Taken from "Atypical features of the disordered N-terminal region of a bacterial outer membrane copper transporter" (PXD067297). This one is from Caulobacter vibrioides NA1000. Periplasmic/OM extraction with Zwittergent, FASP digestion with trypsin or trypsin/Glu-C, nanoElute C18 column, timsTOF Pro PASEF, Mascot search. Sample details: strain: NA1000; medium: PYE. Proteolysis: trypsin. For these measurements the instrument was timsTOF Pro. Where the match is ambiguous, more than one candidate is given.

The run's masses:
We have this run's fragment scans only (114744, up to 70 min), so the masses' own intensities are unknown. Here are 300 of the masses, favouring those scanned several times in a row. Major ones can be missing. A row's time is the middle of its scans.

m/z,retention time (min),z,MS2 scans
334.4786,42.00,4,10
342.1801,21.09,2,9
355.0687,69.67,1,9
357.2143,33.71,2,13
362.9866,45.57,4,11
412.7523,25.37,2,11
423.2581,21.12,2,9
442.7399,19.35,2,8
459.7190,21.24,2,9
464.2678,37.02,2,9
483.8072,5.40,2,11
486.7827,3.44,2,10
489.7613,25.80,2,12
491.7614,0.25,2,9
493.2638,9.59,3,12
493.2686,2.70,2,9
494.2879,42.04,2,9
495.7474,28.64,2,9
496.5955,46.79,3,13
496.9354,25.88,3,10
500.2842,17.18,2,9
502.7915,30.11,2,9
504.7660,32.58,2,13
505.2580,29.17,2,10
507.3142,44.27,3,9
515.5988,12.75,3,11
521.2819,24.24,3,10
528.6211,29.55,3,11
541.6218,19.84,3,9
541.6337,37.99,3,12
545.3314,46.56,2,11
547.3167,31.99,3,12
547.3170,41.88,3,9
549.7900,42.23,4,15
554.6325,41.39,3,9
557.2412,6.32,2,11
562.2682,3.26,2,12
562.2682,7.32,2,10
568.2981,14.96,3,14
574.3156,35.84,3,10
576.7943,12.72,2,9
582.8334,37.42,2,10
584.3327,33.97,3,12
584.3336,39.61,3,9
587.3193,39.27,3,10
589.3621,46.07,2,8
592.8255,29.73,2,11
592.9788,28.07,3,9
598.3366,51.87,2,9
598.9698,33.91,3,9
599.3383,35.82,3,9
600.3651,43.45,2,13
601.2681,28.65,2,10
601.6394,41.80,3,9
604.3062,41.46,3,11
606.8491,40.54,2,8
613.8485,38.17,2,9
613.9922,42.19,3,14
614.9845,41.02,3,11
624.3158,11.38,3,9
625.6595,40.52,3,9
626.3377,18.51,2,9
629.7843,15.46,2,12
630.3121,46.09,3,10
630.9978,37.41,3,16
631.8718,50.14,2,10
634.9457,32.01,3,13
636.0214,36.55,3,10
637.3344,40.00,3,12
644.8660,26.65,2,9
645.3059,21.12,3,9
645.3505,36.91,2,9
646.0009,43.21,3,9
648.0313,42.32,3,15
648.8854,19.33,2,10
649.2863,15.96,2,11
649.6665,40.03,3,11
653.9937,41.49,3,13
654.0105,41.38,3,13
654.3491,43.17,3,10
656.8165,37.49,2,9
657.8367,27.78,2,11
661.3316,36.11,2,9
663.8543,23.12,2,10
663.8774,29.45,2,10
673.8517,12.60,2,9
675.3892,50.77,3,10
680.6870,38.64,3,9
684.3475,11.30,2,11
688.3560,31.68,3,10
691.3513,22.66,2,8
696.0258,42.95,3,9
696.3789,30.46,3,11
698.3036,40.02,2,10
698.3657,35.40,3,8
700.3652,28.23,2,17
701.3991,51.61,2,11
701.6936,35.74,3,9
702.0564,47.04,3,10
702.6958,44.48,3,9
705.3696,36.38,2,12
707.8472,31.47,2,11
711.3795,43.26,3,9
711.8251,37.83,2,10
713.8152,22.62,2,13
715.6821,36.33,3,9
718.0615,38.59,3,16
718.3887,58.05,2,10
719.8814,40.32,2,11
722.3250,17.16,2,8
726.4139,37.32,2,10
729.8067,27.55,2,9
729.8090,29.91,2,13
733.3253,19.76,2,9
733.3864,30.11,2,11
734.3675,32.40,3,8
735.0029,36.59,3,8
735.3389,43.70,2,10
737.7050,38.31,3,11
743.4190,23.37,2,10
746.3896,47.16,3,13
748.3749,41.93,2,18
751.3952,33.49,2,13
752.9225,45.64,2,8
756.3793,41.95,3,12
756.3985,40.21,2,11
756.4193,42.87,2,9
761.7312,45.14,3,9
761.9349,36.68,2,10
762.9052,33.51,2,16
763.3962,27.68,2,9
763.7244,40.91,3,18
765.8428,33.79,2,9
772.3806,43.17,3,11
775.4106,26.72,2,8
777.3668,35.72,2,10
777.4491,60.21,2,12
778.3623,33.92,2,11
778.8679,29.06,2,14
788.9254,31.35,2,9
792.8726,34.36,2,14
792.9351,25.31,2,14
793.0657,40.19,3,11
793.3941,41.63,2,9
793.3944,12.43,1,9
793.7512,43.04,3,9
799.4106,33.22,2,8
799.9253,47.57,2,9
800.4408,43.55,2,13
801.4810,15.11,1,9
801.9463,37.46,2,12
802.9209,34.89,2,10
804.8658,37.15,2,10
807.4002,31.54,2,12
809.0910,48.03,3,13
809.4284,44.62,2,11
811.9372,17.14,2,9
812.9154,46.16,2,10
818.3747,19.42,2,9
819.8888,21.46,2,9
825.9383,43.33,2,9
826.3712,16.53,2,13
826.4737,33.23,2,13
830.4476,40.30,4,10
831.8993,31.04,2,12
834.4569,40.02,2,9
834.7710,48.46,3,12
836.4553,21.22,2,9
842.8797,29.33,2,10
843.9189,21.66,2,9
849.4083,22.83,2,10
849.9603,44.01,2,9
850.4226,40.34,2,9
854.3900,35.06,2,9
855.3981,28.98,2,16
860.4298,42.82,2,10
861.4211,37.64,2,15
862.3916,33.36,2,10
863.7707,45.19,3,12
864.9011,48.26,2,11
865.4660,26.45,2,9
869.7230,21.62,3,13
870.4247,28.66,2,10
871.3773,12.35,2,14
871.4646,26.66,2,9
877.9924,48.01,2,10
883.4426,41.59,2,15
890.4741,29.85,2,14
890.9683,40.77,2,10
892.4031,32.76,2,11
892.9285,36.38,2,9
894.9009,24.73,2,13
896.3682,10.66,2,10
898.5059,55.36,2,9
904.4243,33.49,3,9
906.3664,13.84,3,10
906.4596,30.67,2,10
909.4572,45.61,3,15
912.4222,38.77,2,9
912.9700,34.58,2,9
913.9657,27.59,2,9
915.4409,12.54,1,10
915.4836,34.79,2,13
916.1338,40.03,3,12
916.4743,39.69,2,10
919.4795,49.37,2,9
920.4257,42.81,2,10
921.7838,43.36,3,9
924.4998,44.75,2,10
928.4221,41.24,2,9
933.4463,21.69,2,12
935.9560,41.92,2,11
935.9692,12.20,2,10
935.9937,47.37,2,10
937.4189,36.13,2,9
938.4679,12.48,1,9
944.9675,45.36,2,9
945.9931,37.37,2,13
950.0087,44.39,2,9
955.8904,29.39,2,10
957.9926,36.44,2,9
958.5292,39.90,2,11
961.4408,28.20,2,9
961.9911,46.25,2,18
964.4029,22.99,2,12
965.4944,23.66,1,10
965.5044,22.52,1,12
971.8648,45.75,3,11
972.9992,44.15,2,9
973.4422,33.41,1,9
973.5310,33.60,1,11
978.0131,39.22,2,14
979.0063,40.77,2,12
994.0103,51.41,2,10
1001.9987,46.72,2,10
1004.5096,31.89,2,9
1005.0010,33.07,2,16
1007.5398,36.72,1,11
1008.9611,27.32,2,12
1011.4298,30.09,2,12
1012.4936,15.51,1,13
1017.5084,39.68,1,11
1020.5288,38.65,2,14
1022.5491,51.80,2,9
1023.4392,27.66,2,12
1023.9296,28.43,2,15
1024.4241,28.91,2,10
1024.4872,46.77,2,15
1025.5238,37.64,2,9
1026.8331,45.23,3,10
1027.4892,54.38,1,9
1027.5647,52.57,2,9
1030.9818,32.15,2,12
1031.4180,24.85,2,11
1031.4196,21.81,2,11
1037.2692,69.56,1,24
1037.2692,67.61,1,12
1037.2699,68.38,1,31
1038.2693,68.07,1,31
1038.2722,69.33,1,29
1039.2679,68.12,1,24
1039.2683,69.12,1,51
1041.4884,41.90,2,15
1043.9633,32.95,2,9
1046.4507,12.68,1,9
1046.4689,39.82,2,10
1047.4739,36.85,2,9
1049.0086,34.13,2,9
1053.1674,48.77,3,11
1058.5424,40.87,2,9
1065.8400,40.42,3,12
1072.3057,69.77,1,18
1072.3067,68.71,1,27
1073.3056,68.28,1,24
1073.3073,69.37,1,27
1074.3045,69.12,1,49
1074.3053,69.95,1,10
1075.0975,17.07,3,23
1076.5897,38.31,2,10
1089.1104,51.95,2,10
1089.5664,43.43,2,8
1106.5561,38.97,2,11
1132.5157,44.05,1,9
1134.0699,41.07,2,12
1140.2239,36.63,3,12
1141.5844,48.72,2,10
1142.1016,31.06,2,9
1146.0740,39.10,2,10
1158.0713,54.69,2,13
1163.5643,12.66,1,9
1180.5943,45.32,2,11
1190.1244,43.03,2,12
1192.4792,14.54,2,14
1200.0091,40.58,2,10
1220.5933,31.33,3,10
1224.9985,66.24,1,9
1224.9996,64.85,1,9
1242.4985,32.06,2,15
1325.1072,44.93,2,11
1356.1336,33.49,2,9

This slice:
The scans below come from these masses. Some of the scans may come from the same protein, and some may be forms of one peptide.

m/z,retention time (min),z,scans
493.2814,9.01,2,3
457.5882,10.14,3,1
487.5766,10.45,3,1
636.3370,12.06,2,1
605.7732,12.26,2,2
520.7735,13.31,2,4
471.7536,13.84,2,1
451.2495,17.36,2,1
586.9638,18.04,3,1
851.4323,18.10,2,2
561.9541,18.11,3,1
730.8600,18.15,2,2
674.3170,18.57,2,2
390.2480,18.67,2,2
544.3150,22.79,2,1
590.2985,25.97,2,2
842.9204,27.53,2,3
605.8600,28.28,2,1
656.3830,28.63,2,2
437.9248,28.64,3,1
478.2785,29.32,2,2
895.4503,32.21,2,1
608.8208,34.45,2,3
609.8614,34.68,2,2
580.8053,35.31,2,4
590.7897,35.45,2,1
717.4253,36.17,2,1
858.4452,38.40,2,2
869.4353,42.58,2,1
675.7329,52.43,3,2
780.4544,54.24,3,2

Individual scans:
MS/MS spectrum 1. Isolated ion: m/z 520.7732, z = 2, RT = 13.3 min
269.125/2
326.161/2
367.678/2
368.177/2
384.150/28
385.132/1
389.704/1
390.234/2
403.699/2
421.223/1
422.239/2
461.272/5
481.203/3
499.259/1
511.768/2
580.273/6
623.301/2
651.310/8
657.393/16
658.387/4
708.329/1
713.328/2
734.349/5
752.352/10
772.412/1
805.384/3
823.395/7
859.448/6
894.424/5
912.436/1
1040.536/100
Sequence: QAS(-h2o)DPVATAAK
Probability correct: 65%
Runners-up: something unlisted 35%
From: Small ribosomal subunit protein uS2 (rpsB, B8GWS3), if the peptide is right
Fragment assignments: y4 (390.234) | y5 (461.272) | y7 (657.393) | y8 (772.412) | y9++ (421.223) | b3 (269.125) | b4 (384.150) | b5 (481.203) | b6 (580.273) | b7 (651.310) | b8 (752.352) | b9 (823.395) | b10 (894.424) | b8-H2O (734.349) | b9-H2O (805.384) | prec-H2O++ (511.768) | prec (1040.536)

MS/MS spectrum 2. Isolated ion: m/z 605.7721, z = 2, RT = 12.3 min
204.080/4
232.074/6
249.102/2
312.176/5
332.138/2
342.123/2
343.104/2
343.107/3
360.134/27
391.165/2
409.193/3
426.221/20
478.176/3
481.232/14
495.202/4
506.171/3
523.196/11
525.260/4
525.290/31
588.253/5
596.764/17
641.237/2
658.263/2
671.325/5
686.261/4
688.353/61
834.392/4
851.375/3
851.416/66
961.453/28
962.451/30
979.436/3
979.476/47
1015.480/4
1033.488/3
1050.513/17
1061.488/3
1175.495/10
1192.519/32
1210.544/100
Sequence: C(cam)AQYYVNHR
Probability correct: 99%
From: Small ribosomal subunit protein uS2 (rpsB, B8GWS3)
Fragment assignments: y2 (312.176) | y3 (426.221) | y4 (525.290) | y5 (688.353) | y6 (851.416) | y7 (979.476) | y8 (1050.513) | b2 (232.074) | b3 (360.134) | b4 (523.196) | b5 (686.261) | y3-NH3 (409.193) | y5-NH3 (671.325) | y6-NH3 (834.392) | y7-NH3 (962.451) | y8-NH3 (1033.488) | b3-H2O (342.123) | b3-NH3 (343.107) | b4-NH3 (506.171) | a2 (204.080) | a3 (332.138) | a4 (495.202) | a5 (658.263) | prec-H2O++ (596.764) | prec (1210.544)

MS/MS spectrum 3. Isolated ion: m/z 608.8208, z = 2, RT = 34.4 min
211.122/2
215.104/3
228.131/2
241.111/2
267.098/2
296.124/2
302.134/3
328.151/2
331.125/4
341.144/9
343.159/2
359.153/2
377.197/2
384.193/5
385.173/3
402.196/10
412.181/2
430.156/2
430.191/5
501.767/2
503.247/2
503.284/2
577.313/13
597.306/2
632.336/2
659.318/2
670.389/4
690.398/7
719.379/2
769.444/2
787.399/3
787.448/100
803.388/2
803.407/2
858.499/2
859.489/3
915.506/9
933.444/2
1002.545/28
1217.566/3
Sequence: DVSGAPLTVAMR
Probability correct: 99%
From: PDZ domain trypsin-like serine protease (CCNA_03396, A0A0H3CET4)
Fragment assignments: y3 (377.197) | y5 (577.313) | y6 (690.398) | y7 (787.448) | y8 (858.499) | y9 (915.506) | y10 (1002.545) | y10++ (501.767) | b2 (215.104) | b3 (302.134) | b4 (359.153) | b5 (430.191) | y7-H2O (769.444) | b4-H2O (341.144) | b5-H2O (412.181) | a5 (402.196)

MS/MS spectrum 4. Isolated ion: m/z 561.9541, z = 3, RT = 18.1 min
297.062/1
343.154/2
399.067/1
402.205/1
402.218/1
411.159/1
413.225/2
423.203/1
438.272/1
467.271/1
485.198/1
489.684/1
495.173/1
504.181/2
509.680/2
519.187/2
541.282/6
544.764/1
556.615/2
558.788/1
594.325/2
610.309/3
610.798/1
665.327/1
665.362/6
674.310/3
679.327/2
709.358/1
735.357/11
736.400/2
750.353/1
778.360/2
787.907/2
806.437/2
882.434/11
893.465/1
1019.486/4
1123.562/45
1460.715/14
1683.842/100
Sequence: unidentified

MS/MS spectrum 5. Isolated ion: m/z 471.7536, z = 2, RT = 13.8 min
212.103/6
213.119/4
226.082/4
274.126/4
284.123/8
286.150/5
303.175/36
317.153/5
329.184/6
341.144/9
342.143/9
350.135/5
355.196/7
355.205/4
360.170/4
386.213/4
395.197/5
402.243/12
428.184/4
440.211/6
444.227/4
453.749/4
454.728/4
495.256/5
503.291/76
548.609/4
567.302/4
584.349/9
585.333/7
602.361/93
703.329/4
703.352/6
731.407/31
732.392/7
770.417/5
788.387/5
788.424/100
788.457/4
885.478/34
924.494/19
Sequence: GPGEVTVQR
Probability correct: 99%
From: PDZ domain trypsin-like serine protease (CCNA_03396, A0A0H3CET4)
Fragment assignments: y2 (303.175) | y3 (402.243) | y4 (503.291) | y5 (602.361) | y6 (731.407) | y7 (788.424) | y8 (885.478) | b3 (212.103) | b4 (341.144) | b5 (440.211) | y2-NH3 (286.150) | y5-H2O (584.349) | y5-NH3 (585.333) | y7-H2O (770.417) | internal-PGE (284.123)

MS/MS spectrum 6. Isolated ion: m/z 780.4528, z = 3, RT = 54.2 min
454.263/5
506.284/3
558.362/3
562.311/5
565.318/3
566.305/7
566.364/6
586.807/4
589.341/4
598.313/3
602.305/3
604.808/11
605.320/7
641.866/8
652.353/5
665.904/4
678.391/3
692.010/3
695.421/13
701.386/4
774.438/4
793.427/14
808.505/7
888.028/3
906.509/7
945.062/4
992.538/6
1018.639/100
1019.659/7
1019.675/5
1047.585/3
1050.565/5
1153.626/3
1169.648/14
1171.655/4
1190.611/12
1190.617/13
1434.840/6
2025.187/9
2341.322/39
Sequence: SNIHIIDLSQSIPLLHQALVK
Probability correct: 99%
From: Small ribosomal subunit protein uS2 (rpsB, B8GWS3)
Fragment assignments: y5 (558.362) | y6 (695.421) | y7 (808.505) | y9 (1018.639) | y10++ (566.364) | y16++ (888.028) | y18 (2025.187) | b5 (565.318) | b6 (678.391) | b7 (793.427) | b8 (906.509) | b11++ (604.808) | b19++ (1047.585) | b11-H2O (1190.617) | b12-H2O++ (652.353) | prec-H2O+++ (774.438)

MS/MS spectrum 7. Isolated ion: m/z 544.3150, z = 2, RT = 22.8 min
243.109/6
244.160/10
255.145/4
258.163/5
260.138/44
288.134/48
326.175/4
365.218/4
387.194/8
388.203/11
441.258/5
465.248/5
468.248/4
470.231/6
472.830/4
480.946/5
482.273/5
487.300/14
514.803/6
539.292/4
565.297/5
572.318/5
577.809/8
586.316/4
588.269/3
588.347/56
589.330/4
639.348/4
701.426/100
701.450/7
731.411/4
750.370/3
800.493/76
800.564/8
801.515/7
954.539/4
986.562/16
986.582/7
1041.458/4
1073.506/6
Sequence: TWVITSKPR
Probability correct: 99%
From: PDZ domain trypsin-like serine protease (CCNA_03396, A0A0H3CET4)
Fragment assignments: y4 (487.300) | y5 (588.347) | y6 (701.426) | y7 (800.493) | y8 (986.582) | b2 (288.134) | y2-NH3 (255.145) | b4-H2O (482.273) | a2 (260.138)

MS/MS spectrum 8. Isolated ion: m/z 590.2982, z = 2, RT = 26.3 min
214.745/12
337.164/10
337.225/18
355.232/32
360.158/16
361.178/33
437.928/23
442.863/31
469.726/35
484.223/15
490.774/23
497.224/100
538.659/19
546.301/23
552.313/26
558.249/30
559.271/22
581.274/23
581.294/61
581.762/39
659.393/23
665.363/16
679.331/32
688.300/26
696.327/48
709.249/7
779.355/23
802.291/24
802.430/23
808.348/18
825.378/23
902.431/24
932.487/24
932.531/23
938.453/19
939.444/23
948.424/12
Sequence: QLLEAGAHFGH
Probability correct: 60%
Runners-up: something unlisted 40%
From: Small ribosomal subunit protein uS2 (rpsB, B8GWS3), if the peptide is right
Fragment assignments: y4 (497.224) | y7 (696.327) | y8 (825.378) | y9 (938.453) | y9++ (469.726) | b3 (355.232) | b3-H2O (337.225) | b7-H2O (665.363) | b8-H2O (802.430) | prec-H2O++ (581.294) | internal-AGAH (337.164)

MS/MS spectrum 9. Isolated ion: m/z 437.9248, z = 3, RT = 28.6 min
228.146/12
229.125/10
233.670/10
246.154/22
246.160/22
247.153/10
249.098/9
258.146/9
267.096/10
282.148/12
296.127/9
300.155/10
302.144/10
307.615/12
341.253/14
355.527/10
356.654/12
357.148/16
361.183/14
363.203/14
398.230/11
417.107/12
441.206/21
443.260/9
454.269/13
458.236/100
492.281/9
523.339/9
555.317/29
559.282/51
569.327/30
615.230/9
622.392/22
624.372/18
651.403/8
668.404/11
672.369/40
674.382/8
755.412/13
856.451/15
Sequence: IKVPTTLTPDAR
Probability correct: 99%
From: PDZ domain trypsin-like serine protease (CCNA_03396, A0A0H3CET4)
Fragment assignments: y2 (246.154) | y3 (361.183) | y4 (458.236) | y5 (559.282) | y6 (672.369) | b3 (341.253) | b11++ (569.327) | y2-H2O (228.146) | y2-NH3 (229.125) | y4-NH3 (441.206) | y7-H2O (755.412) | y8-H2O (856.451) | b6-H2O (622.392) | internal-PTT (300.155)

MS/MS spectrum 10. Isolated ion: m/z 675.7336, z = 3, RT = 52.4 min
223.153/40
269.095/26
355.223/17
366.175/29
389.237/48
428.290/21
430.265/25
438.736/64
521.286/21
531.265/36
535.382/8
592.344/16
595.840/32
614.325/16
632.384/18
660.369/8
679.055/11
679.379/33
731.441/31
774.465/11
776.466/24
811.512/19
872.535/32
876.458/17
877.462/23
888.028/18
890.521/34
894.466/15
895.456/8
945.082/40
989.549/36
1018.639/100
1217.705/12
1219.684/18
Relative to scan 6, the neutral mass is about 314.16 Da lighter. Recurring here: scan 6's y9 and y16++. Shifted by that mass, divided by the ion's charge: that scan's b8 to 592.344 (b5 here), b19++ to 890.521 (b16++ here).
Sequence: HIIDLSQSIPLLHQALVK
Probability correct: 90%
From: Small ribosomal subunit protein uS2 (rpsB, B8GWS3)
Fragment assignments: y9 (1018.639) | y16++ (888.028) | b5 (592.344) | b6 (679.379) | b8 (894.466) | b11 (1217.705) | b16++ (890.521) | b8-H2O (876.458) | b8-H2O++ (438.736) | b9-H2O (989.549) | a2 (223.153)

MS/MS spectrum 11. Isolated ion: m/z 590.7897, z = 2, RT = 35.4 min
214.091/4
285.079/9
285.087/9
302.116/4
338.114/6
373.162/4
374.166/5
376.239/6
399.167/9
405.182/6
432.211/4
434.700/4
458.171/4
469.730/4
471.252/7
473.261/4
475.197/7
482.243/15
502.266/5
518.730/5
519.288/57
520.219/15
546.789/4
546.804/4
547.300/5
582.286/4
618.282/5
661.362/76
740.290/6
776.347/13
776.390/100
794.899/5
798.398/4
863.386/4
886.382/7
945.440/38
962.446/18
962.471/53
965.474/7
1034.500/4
Sequence: FAWDAAGSSLR
Probability correct: 90%
From: PDZ domain trypsin-like serine protease (CCNA_03396, A0A0H3CET4)
Fragment assignments: y5 (519.288) | y7 (661.362) | y8 (776.390) | y9 (962.471) | b4 (520.219) | y5-NH3 (502.266) | y9-NH3 (945.440) | internal-WD (302.116)

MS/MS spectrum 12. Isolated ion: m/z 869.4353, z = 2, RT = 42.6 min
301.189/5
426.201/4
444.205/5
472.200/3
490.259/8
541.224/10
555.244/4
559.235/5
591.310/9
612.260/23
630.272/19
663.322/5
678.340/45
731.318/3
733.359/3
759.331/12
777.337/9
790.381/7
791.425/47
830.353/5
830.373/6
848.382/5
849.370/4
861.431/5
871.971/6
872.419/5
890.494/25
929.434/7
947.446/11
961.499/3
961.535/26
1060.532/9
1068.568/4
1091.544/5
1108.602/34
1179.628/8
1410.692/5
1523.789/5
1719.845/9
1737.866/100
Sequence: GTGLDDAFAVISTQNTK
Probability correct: 99%
From: PDZ domain trypsin-like serine protease (CCNA_03396, A0A0H3CET4)
Fragment assignments: y4 (490.259) | y5 (591.310) | y6 (678.340) | y7 (791.425) | y8 (890.494) | y9 (961.535) | y10 (1108.602) | y11 (1179.628) | b5 (444.205) | b6 (559.235) | b7 (630.272) | b8 (777.337) | b9 (848.382) | b10 (947.446) | b11 (1060.532) | b5-H2O (426.201) | b6-H2O (541.224) | b7-H2O (612.260) | b8-H2O (759.331) | b9-H2O (830.373) | b10-H2O (929.434) | prec (1737.866)

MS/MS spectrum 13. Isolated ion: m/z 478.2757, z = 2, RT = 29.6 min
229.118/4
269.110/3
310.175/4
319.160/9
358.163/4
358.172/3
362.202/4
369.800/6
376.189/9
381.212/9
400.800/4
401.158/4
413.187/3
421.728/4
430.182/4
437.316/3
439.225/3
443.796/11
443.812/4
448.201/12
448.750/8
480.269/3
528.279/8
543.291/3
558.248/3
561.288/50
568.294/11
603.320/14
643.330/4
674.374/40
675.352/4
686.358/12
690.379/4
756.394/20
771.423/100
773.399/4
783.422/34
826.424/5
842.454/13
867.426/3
Sequence: LAPLLEDGK
Probability correct: 99%
From: PDZ domain trypsin-like serine protease (CCNA_03396, A0A0H3CET4)
Fragment assignments: y3 (319.160) | y4 (448.201) | y5 (561.288) | y6 (674.374) | y7 (771.423) | y8 (842.454) | y8++ (421.728) | internal-PLLED (568.294)

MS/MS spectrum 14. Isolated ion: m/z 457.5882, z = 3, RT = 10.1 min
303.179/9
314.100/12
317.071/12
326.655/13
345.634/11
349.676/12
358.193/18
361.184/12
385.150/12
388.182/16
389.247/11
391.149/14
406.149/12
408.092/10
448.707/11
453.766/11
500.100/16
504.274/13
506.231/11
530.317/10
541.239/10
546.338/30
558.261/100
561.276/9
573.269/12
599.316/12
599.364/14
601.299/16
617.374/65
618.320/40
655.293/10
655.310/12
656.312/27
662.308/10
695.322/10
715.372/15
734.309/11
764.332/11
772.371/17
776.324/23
Sequence: RQASDPVATAAKR
Probability correct: 90%
From: Small ribosomal subunit protein uS2 (rpsB, B8GWS3)
Fragment assignments: y5 (546.338) | y6 (617.374) | b5 (558.261) | b6 (655.310) | y6-H2O (599.364) | y12-NH3++ (599.316) | b5-NH3 (541.239)

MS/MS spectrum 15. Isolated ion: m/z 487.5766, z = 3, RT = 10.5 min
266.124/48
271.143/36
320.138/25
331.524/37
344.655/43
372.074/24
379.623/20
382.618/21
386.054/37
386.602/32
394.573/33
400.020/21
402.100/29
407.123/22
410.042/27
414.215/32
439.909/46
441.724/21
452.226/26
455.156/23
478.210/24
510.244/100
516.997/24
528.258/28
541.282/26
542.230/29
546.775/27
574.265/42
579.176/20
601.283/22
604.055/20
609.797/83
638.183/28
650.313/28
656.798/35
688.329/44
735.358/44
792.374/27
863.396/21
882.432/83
Sequence: LEAGAHFGHQTHR
Probability correct: 80%
Runners-up: something unlisted 20%
From: Small ribosomal subunit protein uS2 (rpsB, B8GWS3), if the peptide is right
Fragment assignments: y4 (541.282) | y4++ (271.143) | y6 (735.358) | y7 (882.432) | y7++ (441.724) | y8++ (510.244) | y11++ (609.797) | y11-NH3++ (601.283) | internal-GAH (266.124)

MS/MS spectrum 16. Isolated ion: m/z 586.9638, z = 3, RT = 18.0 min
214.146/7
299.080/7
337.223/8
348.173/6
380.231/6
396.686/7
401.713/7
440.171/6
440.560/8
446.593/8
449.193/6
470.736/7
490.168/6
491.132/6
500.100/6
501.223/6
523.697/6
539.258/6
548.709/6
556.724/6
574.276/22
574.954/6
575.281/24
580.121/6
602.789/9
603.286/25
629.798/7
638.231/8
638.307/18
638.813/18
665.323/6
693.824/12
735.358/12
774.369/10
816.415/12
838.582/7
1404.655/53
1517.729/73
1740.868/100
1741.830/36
Sequence: QLLEAGAHFGH(cam)QTHR
Probability correct: 20%
Runners-up: QLLEAGAHFGHQTH(cam)R 10%; QLLEAGAH(cam)FGHQTHR 5%; something unlisted 65%
Same sequence; the site is what is uncertain.
From: Small ribosomal subunit protein uS2 (rpsB, B8GWS3), if the peptide is right
Fragment assignments, taking the likeliest candidate: y5 (735.358) | y9++ (574.276) | y10++ (602.789) | y11++ (638.307) | y12 (1404.655) | y13 (1517.729) | y6-H2O (774.369) | y11-NH3++ (629.798) | y12-H2O++ (693.824) | b3-H2O (337.223) | b8-H2O++ (401.713) | b12-NH3++ (665.323) | y11++ 13C (638.813)

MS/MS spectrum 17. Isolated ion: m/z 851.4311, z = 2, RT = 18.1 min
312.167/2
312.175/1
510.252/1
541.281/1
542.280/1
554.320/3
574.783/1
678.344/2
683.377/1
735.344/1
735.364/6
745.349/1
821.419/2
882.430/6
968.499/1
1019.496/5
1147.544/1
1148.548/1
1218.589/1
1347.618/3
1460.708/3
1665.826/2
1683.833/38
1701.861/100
Sequence: QLLEAGAHFGHQTHR
Probability correct: 99%
From: Small ribosomal subunit protein uS2 (rpsB, B8GWS3)
Fragment assignments: y2 (312.175) | y4 (541.281) | y5 (678.344) | y6 (735.364) | y7 (882.430) | y8 (1019.496) | y8++ (510.252) | y10 (1147.544) | y11 (1218.589) | y12 (1347.618) | y13 (1460.708) | b7 (683.377) | prec (1701.861) | y10 13C (1148.548)

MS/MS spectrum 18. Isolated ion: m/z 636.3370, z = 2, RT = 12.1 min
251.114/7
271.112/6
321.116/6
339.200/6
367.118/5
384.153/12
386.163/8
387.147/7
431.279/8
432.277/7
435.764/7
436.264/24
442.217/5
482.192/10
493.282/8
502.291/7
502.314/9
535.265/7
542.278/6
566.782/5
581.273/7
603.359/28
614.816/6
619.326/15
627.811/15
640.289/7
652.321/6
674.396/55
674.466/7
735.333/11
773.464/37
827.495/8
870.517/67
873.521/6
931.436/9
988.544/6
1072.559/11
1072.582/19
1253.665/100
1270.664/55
Sequence: QASDPVATAAK(cam)R
Probability correct: 70%
Runners-up: something unlisted 30%
From: Small ribosomal subunit protein uS2 (rpsB, B8GWS3), if the peptide is right
Fragment assignments: y3 (431.279) | y4 (502.314) | y5 (603.359) | y6 (674.396) | y7 (773.464) | y8 (870.517) | y8++ (435.764) | y9++ (493.282) | y10 (1072.582) | b4-H2O (384.153) | b5-NH3 (482.192)

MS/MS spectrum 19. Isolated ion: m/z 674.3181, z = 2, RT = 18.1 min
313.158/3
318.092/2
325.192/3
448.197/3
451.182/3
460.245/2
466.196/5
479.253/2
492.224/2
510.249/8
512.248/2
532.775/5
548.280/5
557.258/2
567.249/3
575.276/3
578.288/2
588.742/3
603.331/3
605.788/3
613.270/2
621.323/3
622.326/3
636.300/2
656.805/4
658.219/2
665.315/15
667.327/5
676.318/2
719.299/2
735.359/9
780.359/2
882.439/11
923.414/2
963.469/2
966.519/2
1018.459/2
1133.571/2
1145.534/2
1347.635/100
Against scan 17, this peptide measures about 354.23 Da lighter. Shared peaks include that scan's y6, y7 and y8++.
Sequence: EAGAHFGHQTHR
Probability correct: 65%
Runners-up: something unlisted 35%
From: Small ribosomal subunit protein uS2 (rpsB, B8GWS3), if the peptide is right
Fragment assignments: y6 (735.359) | y7 (882.439) | y8++ (510.249) | b5 (466.196) | b6 (613.270) | b5-H2O (448.197) | b10-H2O (1018.459) | prec-H2O++ (665.315)

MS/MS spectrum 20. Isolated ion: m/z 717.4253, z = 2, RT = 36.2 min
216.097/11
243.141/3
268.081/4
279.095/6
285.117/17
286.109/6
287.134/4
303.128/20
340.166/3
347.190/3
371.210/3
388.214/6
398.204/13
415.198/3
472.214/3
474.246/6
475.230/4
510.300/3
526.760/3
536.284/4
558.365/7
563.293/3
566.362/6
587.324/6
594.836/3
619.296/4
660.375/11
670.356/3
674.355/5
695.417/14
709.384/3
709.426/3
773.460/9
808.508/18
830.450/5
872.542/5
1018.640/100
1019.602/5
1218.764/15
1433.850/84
Compared with scan 10, this peptide measures about 591.34 Da lighter. Shared peaks include scan 10's y9. Shifted by that mass, divided by the ion's charge: that scan's b8 to 303.128 (b3 here), b16++ to 594.836 (b11++ here).
Sequence: SQSIPLLHQALVK
Probability correct: 99%
From: Small ribosomal subunit protein uS2 (rpsB, B8GWS3)
Fragment assignments: y5 (558.365) | y6 (695.417) | y7 (808.508) | y9 (1018.640) | y10++ (566.362) | y11 (1218.764) | b2 (216.097) | b3 (303.128) | b11++ (594.836) | b3-H2O (285.117) | b3-NH3 (286.109) | b4-H2O (398.204) | prec (1433.850) | internal-PLLHQA (660.375)

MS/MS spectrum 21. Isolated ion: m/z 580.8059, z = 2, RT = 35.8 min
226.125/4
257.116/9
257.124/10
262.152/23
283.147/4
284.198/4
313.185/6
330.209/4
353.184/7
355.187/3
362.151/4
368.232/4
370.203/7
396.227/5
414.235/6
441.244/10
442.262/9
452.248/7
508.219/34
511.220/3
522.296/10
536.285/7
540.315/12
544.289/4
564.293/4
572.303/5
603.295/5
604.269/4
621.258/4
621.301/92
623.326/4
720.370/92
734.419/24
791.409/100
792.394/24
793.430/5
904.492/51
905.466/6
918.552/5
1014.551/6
Sequence: GAQLAVLMDSR
Probability correct: 99%
From: PDZ domain trypsin-like serine protease (CCNA_03396, A0A0H3CET4)
Fragment assignments: y2 (262.152) | y4 (508.219) | y5 (621.301) | y6 (720.370) | y7 (791.409) | y8 (904.492) | b3 (257.124) | b4 (370.203) | b5 (441.244) | b6 (540.315) | y5-H2O (603.295) | y5-NH3 (604.269) | y9-H2O (1014.551) | b4-NH3 (353.184) | internal-LAV (284.198) | internal-AQL (313.185)

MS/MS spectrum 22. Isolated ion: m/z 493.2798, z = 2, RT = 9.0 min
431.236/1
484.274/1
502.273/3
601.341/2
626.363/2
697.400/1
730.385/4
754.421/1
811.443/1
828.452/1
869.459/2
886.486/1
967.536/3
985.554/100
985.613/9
Sequence: VREVAAAGGR
Probability correct: 99%
From: Small ribosomal subunit protein uS2 (rpsB, B8GWS3)
Fragment assignments: y5 (431.236) | y6 (502.273) | y7 (601.341) | y8 (730.385) | y9 (886.486) | b6 (626.363) | b7 (697.400) | b8 (754.421) | b9 (811.443) | y9-NH3 (869.459) | prec-H2O++ (484.274) | prec (985.554)

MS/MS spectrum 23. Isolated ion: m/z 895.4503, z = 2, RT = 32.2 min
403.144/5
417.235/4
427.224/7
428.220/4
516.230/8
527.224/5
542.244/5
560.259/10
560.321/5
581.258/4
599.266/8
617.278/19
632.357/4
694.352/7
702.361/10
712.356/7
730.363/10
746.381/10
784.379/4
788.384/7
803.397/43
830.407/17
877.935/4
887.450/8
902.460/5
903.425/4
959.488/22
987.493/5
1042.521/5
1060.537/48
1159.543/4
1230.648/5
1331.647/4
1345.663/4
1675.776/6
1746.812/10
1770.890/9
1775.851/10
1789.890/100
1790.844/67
Sequence: ITTEDGITGVGDATLNGR
Probability correct: 99%
From: D-mannonate dehydratase CC0532 (CC_0532, Q9AAR4)
Fragment assignments: y5 (560.321) | y7 (746.381) | y8 (803.397) | y9 (902.460) | y10 (959.488) | y11 (1060.537) | y13 (1230.648) | y14 (1345.663) | y16++ (788.384) | b5 (560.259) | b6 (617.278) | b7 (730.363) | b10 (987.493) | b12 (1159.543) | b14 (1331.647) | y11-H2O (1042.521) | y17-NH3++ (830.407) | b4-H2O (427.224) | b5-H2O (542.244) | b6-H2O (599.266) | b7-H2O (712.356) | prec (1789.890) | internal-TEDG (403.144)

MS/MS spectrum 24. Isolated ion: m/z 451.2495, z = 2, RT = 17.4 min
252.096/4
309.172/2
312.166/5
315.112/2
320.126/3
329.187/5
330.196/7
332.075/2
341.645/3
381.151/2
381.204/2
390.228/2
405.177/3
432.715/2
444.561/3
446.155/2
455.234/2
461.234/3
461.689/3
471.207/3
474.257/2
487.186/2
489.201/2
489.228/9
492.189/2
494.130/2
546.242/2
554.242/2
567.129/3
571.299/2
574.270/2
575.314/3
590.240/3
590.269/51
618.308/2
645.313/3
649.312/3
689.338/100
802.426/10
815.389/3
Sequence: VIVTC(cam)PGR
Probability correct: 99%
From: D-mannonate dehydratase CC0532 (CC_0532, Q9AAR4)
Fragment assignments: y3 (329.187) | y4 (489.228) | y5 (590.269) | y6 (689.338) | y7 (802.426) | y3-NH3 (312.166) | internal-C(cam)PG (315.112)

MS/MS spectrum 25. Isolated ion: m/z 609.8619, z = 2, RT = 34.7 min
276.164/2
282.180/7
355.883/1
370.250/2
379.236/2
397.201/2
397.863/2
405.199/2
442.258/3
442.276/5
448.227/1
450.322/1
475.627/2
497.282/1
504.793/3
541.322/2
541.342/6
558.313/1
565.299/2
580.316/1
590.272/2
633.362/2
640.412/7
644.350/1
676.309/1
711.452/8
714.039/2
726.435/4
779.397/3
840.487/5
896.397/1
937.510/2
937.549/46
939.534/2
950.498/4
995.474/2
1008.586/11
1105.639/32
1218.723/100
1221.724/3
Sequence: IPAPEAVVPVAR
Probability correct: 99%
From: PDZ domain trypsin-like serine protease (CCNA_03396, A0A0H3CET4)
Fragment assignments: y4 (442.276) | y5 (541.342) | y6 (640.412) | y7 (711.452) | y8 (840.487) | y9 (937.549) | y10 (1008.586) | y10++ (504.793) | y11 (1105.639) | b3 (282.180) | b4 (379.236) | prec (1218.723) | internal-PAPEAV (565.299)

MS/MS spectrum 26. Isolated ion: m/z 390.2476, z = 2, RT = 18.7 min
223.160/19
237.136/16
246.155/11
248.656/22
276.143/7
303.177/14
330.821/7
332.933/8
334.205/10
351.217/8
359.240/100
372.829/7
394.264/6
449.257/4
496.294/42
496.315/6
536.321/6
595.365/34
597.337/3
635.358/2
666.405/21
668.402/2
Sequence: LAVHIAR
Probability correct: 99%
From: TetR-family transcriptional regulator (CCNA_03072, A0A0H3CDV3)
Fragment assignments: y2 (246.155) | y3 (359.240) | y4 (496.294) | y4++ (248.656) | y5 (595.365) | y6 (666.405) | internal-VH (237.136)

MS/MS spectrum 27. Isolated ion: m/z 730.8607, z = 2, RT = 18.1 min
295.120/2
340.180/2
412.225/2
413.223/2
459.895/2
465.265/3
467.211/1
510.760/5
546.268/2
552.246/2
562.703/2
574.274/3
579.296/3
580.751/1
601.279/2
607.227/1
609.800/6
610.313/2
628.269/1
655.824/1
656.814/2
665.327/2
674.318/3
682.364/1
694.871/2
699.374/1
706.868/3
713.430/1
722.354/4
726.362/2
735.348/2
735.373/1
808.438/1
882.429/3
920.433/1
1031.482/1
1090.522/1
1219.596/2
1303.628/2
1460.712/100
Sequence: LEAGAHFGHQTHR
Probability correct: 99%
From: Small ribosomal subunit protein uS2 (rpsB, B8GWS3)
Fragment assignments: y3 (413.223) | y6 (735.373) | y7 (882.429) | y9 (1090.522) | y10++ (574.274) | y11++ (609.800) | y12++ (674.318) | b6 (579.296) | b7 (726.362) | b9 (920.433) | y11-NH3++ (601.279) | y12-H2O++ (665.327) | b10-NH3 (1031.482) | prec-NH3++ (722.354) | prec (1460.712)

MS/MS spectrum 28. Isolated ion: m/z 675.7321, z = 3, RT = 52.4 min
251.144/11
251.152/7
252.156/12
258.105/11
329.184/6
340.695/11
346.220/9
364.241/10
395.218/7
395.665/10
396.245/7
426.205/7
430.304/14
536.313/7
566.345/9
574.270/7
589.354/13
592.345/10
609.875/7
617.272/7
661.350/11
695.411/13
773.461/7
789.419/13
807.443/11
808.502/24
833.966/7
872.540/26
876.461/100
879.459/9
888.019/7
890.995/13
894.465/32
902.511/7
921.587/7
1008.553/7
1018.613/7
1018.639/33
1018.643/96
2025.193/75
Same precursor as scan 10 and at about the same time. Shared peaks include scan 10's b5, b8, y9 and y16++.
Sequence: HIIDLSQSIPLLHQALVK
Probability correct: 99%
From: Small ribosomal subunit protein uS2 (rpsB, B8GWS3)
Fragment assignments: y4 (430.304) | y6 (695.411) | y7 (808.502) | y8 (921.587) | y9 (1018.639) | y11++ (609.875) | y16++ (888.019) | b2 (251.152) | b3 (364.241) | b5 (592.345) | b7 (807.443) | b8 (894.465) | b15++ (833.966) | y7-NH3++ (396.245) | b3-H2O (346.220) | b7-H2O (789.419) | b7-H2O++ (395.218) | b8-H2O (876.461) | prec (2025.193) | internal-LSQ (329.184)

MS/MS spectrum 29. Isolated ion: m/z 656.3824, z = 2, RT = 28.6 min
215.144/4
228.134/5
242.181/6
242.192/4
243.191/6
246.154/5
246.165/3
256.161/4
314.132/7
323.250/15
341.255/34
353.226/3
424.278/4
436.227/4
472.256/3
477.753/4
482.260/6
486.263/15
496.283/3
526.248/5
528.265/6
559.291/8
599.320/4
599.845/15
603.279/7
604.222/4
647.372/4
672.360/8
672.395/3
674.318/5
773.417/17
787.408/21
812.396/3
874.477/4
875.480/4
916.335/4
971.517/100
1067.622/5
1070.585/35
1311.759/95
The same neutral mass as scan 9, at another charge and at about the same time. The peaks in common include scan 9's b3, y2 and y5.
Sequence: IKVPTTLTPDAR
Probability correct: 99%
From: PDZ domain trypsin-like serine protease (CCNA_03396, A0A0H3CET4)
Fragment assignments: y2 (246.154) | y5 (559.291) | y7 (773.417) | y9 (971.517) | y9++ (486.263) | y10 (1070.585) | y11++ (599.845) | b3 (341.255) | y9-NH3++ (477.753) | prec (1311.759)

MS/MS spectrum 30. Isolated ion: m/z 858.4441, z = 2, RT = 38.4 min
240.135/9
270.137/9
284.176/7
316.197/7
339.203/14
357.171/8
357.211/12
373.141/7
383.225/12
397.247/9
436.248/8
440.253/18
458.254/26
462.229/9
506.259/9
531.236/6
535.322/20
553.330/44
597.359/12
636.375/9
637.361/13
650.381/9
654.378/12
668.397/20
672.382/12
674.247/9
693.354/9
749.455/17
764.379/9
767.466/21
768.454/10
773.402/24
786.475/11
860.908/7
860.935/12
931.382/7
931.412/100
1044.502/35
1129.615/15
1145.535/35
Sequence: AVSVTITLPADADGETR
Probability correct: 90%
From: PDZ domain trypsin-like serine protease (CCNA_03396, A0A0H3CET4)
Fragment assignments: y4 (462.229) | y9 (931.412) | y10 (1044.502) | y11 (1145.535) | y15++ (773.402) | b4 (357.211) | b5 (458.254) | b7 (672.382) | y15-H2O++ (764.379) | b3-H2O (240.135) | b4-H2O (339.203) | b5-H2O (440.253) | b6-H2O (553.330) | b7-H2O (654.378) | b8-H2O (767.466) | internal-TLPA (383.225)

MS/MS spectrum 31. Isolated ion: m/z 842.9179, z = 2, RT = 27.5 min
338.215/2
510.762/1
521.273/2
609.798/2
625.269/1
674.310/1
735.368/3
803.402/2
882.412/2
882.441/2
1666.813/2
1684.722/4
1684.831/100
Compared with scan 27, this peptide measures about 224.11 Da heavier. Recurring here: scan 27's y6, y7, y11++ and y12++. Shifted by that mass: that scan's b6 to 803.402 (b8 here).
Sequence: (pyro)-QLLEAGAHFGHQTHR
Probability correct: 90%
From: Small ribosomal subunit protein uS2 (rpsB, B8GWS3)
Fragment assignments: y6 (735.368) | y7 (882.441) | y11++ (609.798) | y12++ (674.310) | b8 (803.402) | prec (1684.831)

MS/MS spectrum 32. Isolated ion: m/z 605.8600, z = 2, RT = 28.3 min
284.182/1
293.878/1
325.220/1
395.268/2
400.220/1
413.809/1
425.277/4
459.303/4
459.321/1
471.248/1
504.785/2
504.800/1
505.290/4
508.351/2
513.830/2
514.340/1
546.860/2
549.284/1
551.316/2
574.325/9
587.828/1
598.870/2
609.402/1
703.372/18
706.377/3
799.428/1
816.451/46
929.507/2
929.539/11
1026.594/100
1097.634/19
Relative to scan 13, this peptide measures about 255.17 Da heavier. Moved by the same mass: scan 13's y3 to 574.325 (y5 here), y4 to 703.372 (y6 here), y5 to 816.451 (y7 here), y6 to 929.539 (y8 here), y7 to 1026.594 (y9 here).
Sequence: LAPLLEDGKVR
Probability correct: 99%
From: PDZ domain trypsin-like serine protease (CCNA_03396, A0A0H3CET4)
Fragment assignments: y4 (459.303) | y5 (574.325) | y6 (703.372) | y7 (816.451) | y8 (929.539) | y9 (1026.594) | y10 (1097.634) | b4 (395.268) | b5 (508.351) | y7-NH3 (799.428) | y7-NH3++ (400.220) | y9-H2O++ (504.800) | y9-NH3++ (505.290) | internal-LLED (471.248)

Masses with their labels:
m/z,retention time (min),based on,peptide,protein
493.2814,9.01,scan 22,VREVAAAGGR,rpsB
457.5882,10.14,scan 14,RQASDPVATAAKR,rpsB
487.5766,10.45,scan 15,LEAGAHFGHQTHR (uncertain),"rpsB, if the peptide is right"
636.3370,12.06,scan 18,QASDPVATAAK(cam)R (uncertain),"rpsB, if the peptide is right"
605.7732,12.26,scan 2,C(cam)AQYYVNHR,rpsB
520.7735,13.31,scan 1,QAS(-h2o)DPVATAAK (uncertain),"rpsB, if the peptide is right"
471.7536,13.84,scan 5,GPGEVTVQR,PDZ domain trypsin-like serine protease (A0A0H3CET4)
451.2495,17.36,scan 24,VIVTC(cam)PGR,CC_0532
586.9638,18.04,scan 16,QLLEAGAHFGH(cam)QTHR (only a guess),"rpsB, if the peptide is right"
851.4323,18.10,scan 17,QLLEAGAHFGHQTHR,rpsB
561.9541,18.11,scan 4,unassigned,-
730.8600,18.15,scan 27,LEAGAHFGHQTHR,rpsB
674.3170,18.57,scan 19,EAGAHFGHQTHR (uncertain),"rpsB, if the peptide is right"
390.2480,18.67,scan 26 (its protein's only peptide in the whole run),LAVHIAR,TetR-family transcriptional regulator (A0A0H3CDV3) (rests on one peptide)
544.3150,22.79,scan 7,TWVITSKPR,PDZ domain trypsin-like serine protease (A0A0H3CET4)
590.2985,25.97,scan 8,QLLEAGAHFGH (uncertain),"rpsB, if the peptide is right"
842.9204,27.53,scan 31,(pyro)-QLLEAGAHFGHQTHR,rpsB
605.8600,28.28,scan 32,LAPLLEDGKVR,PDZ domain trypsin-like serine protease (A0A0H3CET4)
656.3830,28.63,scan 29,IKVPTTLTPDAR,PDZ domain trypsin-like serine protease (A0A0H3CET4)
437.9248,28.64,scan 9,IKVPTTLTPDAR,PDZ domain trypsin-like serine protease (A0A0H3CET4)
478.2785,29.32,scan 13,LAPLLEDGK,PDZ domain trypsin-like serine protease (A0A0H3CET4)
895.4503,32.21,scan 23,ITTEDGITGVGDATLNGR,CC_0532
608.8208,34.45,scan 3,DVSGAPLTVAMR,PDZ domain trypsin-like serine protease (A0A0H3CET4)
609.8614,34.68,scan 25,IPAPEAVVPVAR,PDZ domain trypsin-like serine protease (A0A0H3CET4)
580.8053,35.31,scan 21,GAQLAVLMDSR,PDZ domain trypsin-like serine protease (A0A0H3CET4)
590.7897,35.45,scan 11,FAWDAAGSSLR,PDZ domain trypsin-like serine protease (A0A0H3CET4)
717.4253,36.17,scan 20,SQSIPLLHQALVK,rpsB
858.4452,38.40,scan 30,AVSVTITLPADADGETR,PDZ domain trypsin-like serine protease (A0A0H3CET4)
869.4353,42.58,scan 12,GTGLDDAFAVISTQNTK,PDZ domain trypsin-like serine protease (A0A0H3CET4)
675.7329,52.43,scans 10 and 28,HIIDLSQSIPLLHQALVK,rpsB
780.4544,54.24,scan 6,SNIHIIDLSQSIPLLHQALVK,rpsB

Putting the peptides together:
- Scans 2, 6, 10, 14, 17, 20, 22, 27, 28 and 31: 8 peptides of Small ribosomal subunit protein uS2 (rpsB, B8GWS3). These scans cover residues 10-24, 38-68 and 76-97 of its 268 residues. Scans 1, 8, 15, 16, 18 and 19 may belong here too.
- Scans 3, 5, 7, 9, 11, 12, 13, 21, 25, 29, 30 and 32: 11 peptides of PDZ domain trypsin-like serine protease (CCNA_03396, A0A0H3CET4). These scans cover residues 37-64, 98-106, 161-171, 206-217, 267-283, 385-395, 423-434 and 545-565 of its 574 residues.
- Scans 23 and 24: 2 peptides of D-mannonate dehydratase CC0532 (CC_0532, Q9AAR4). These scans cover residues 9-16 and 23-40 of its 403 residues.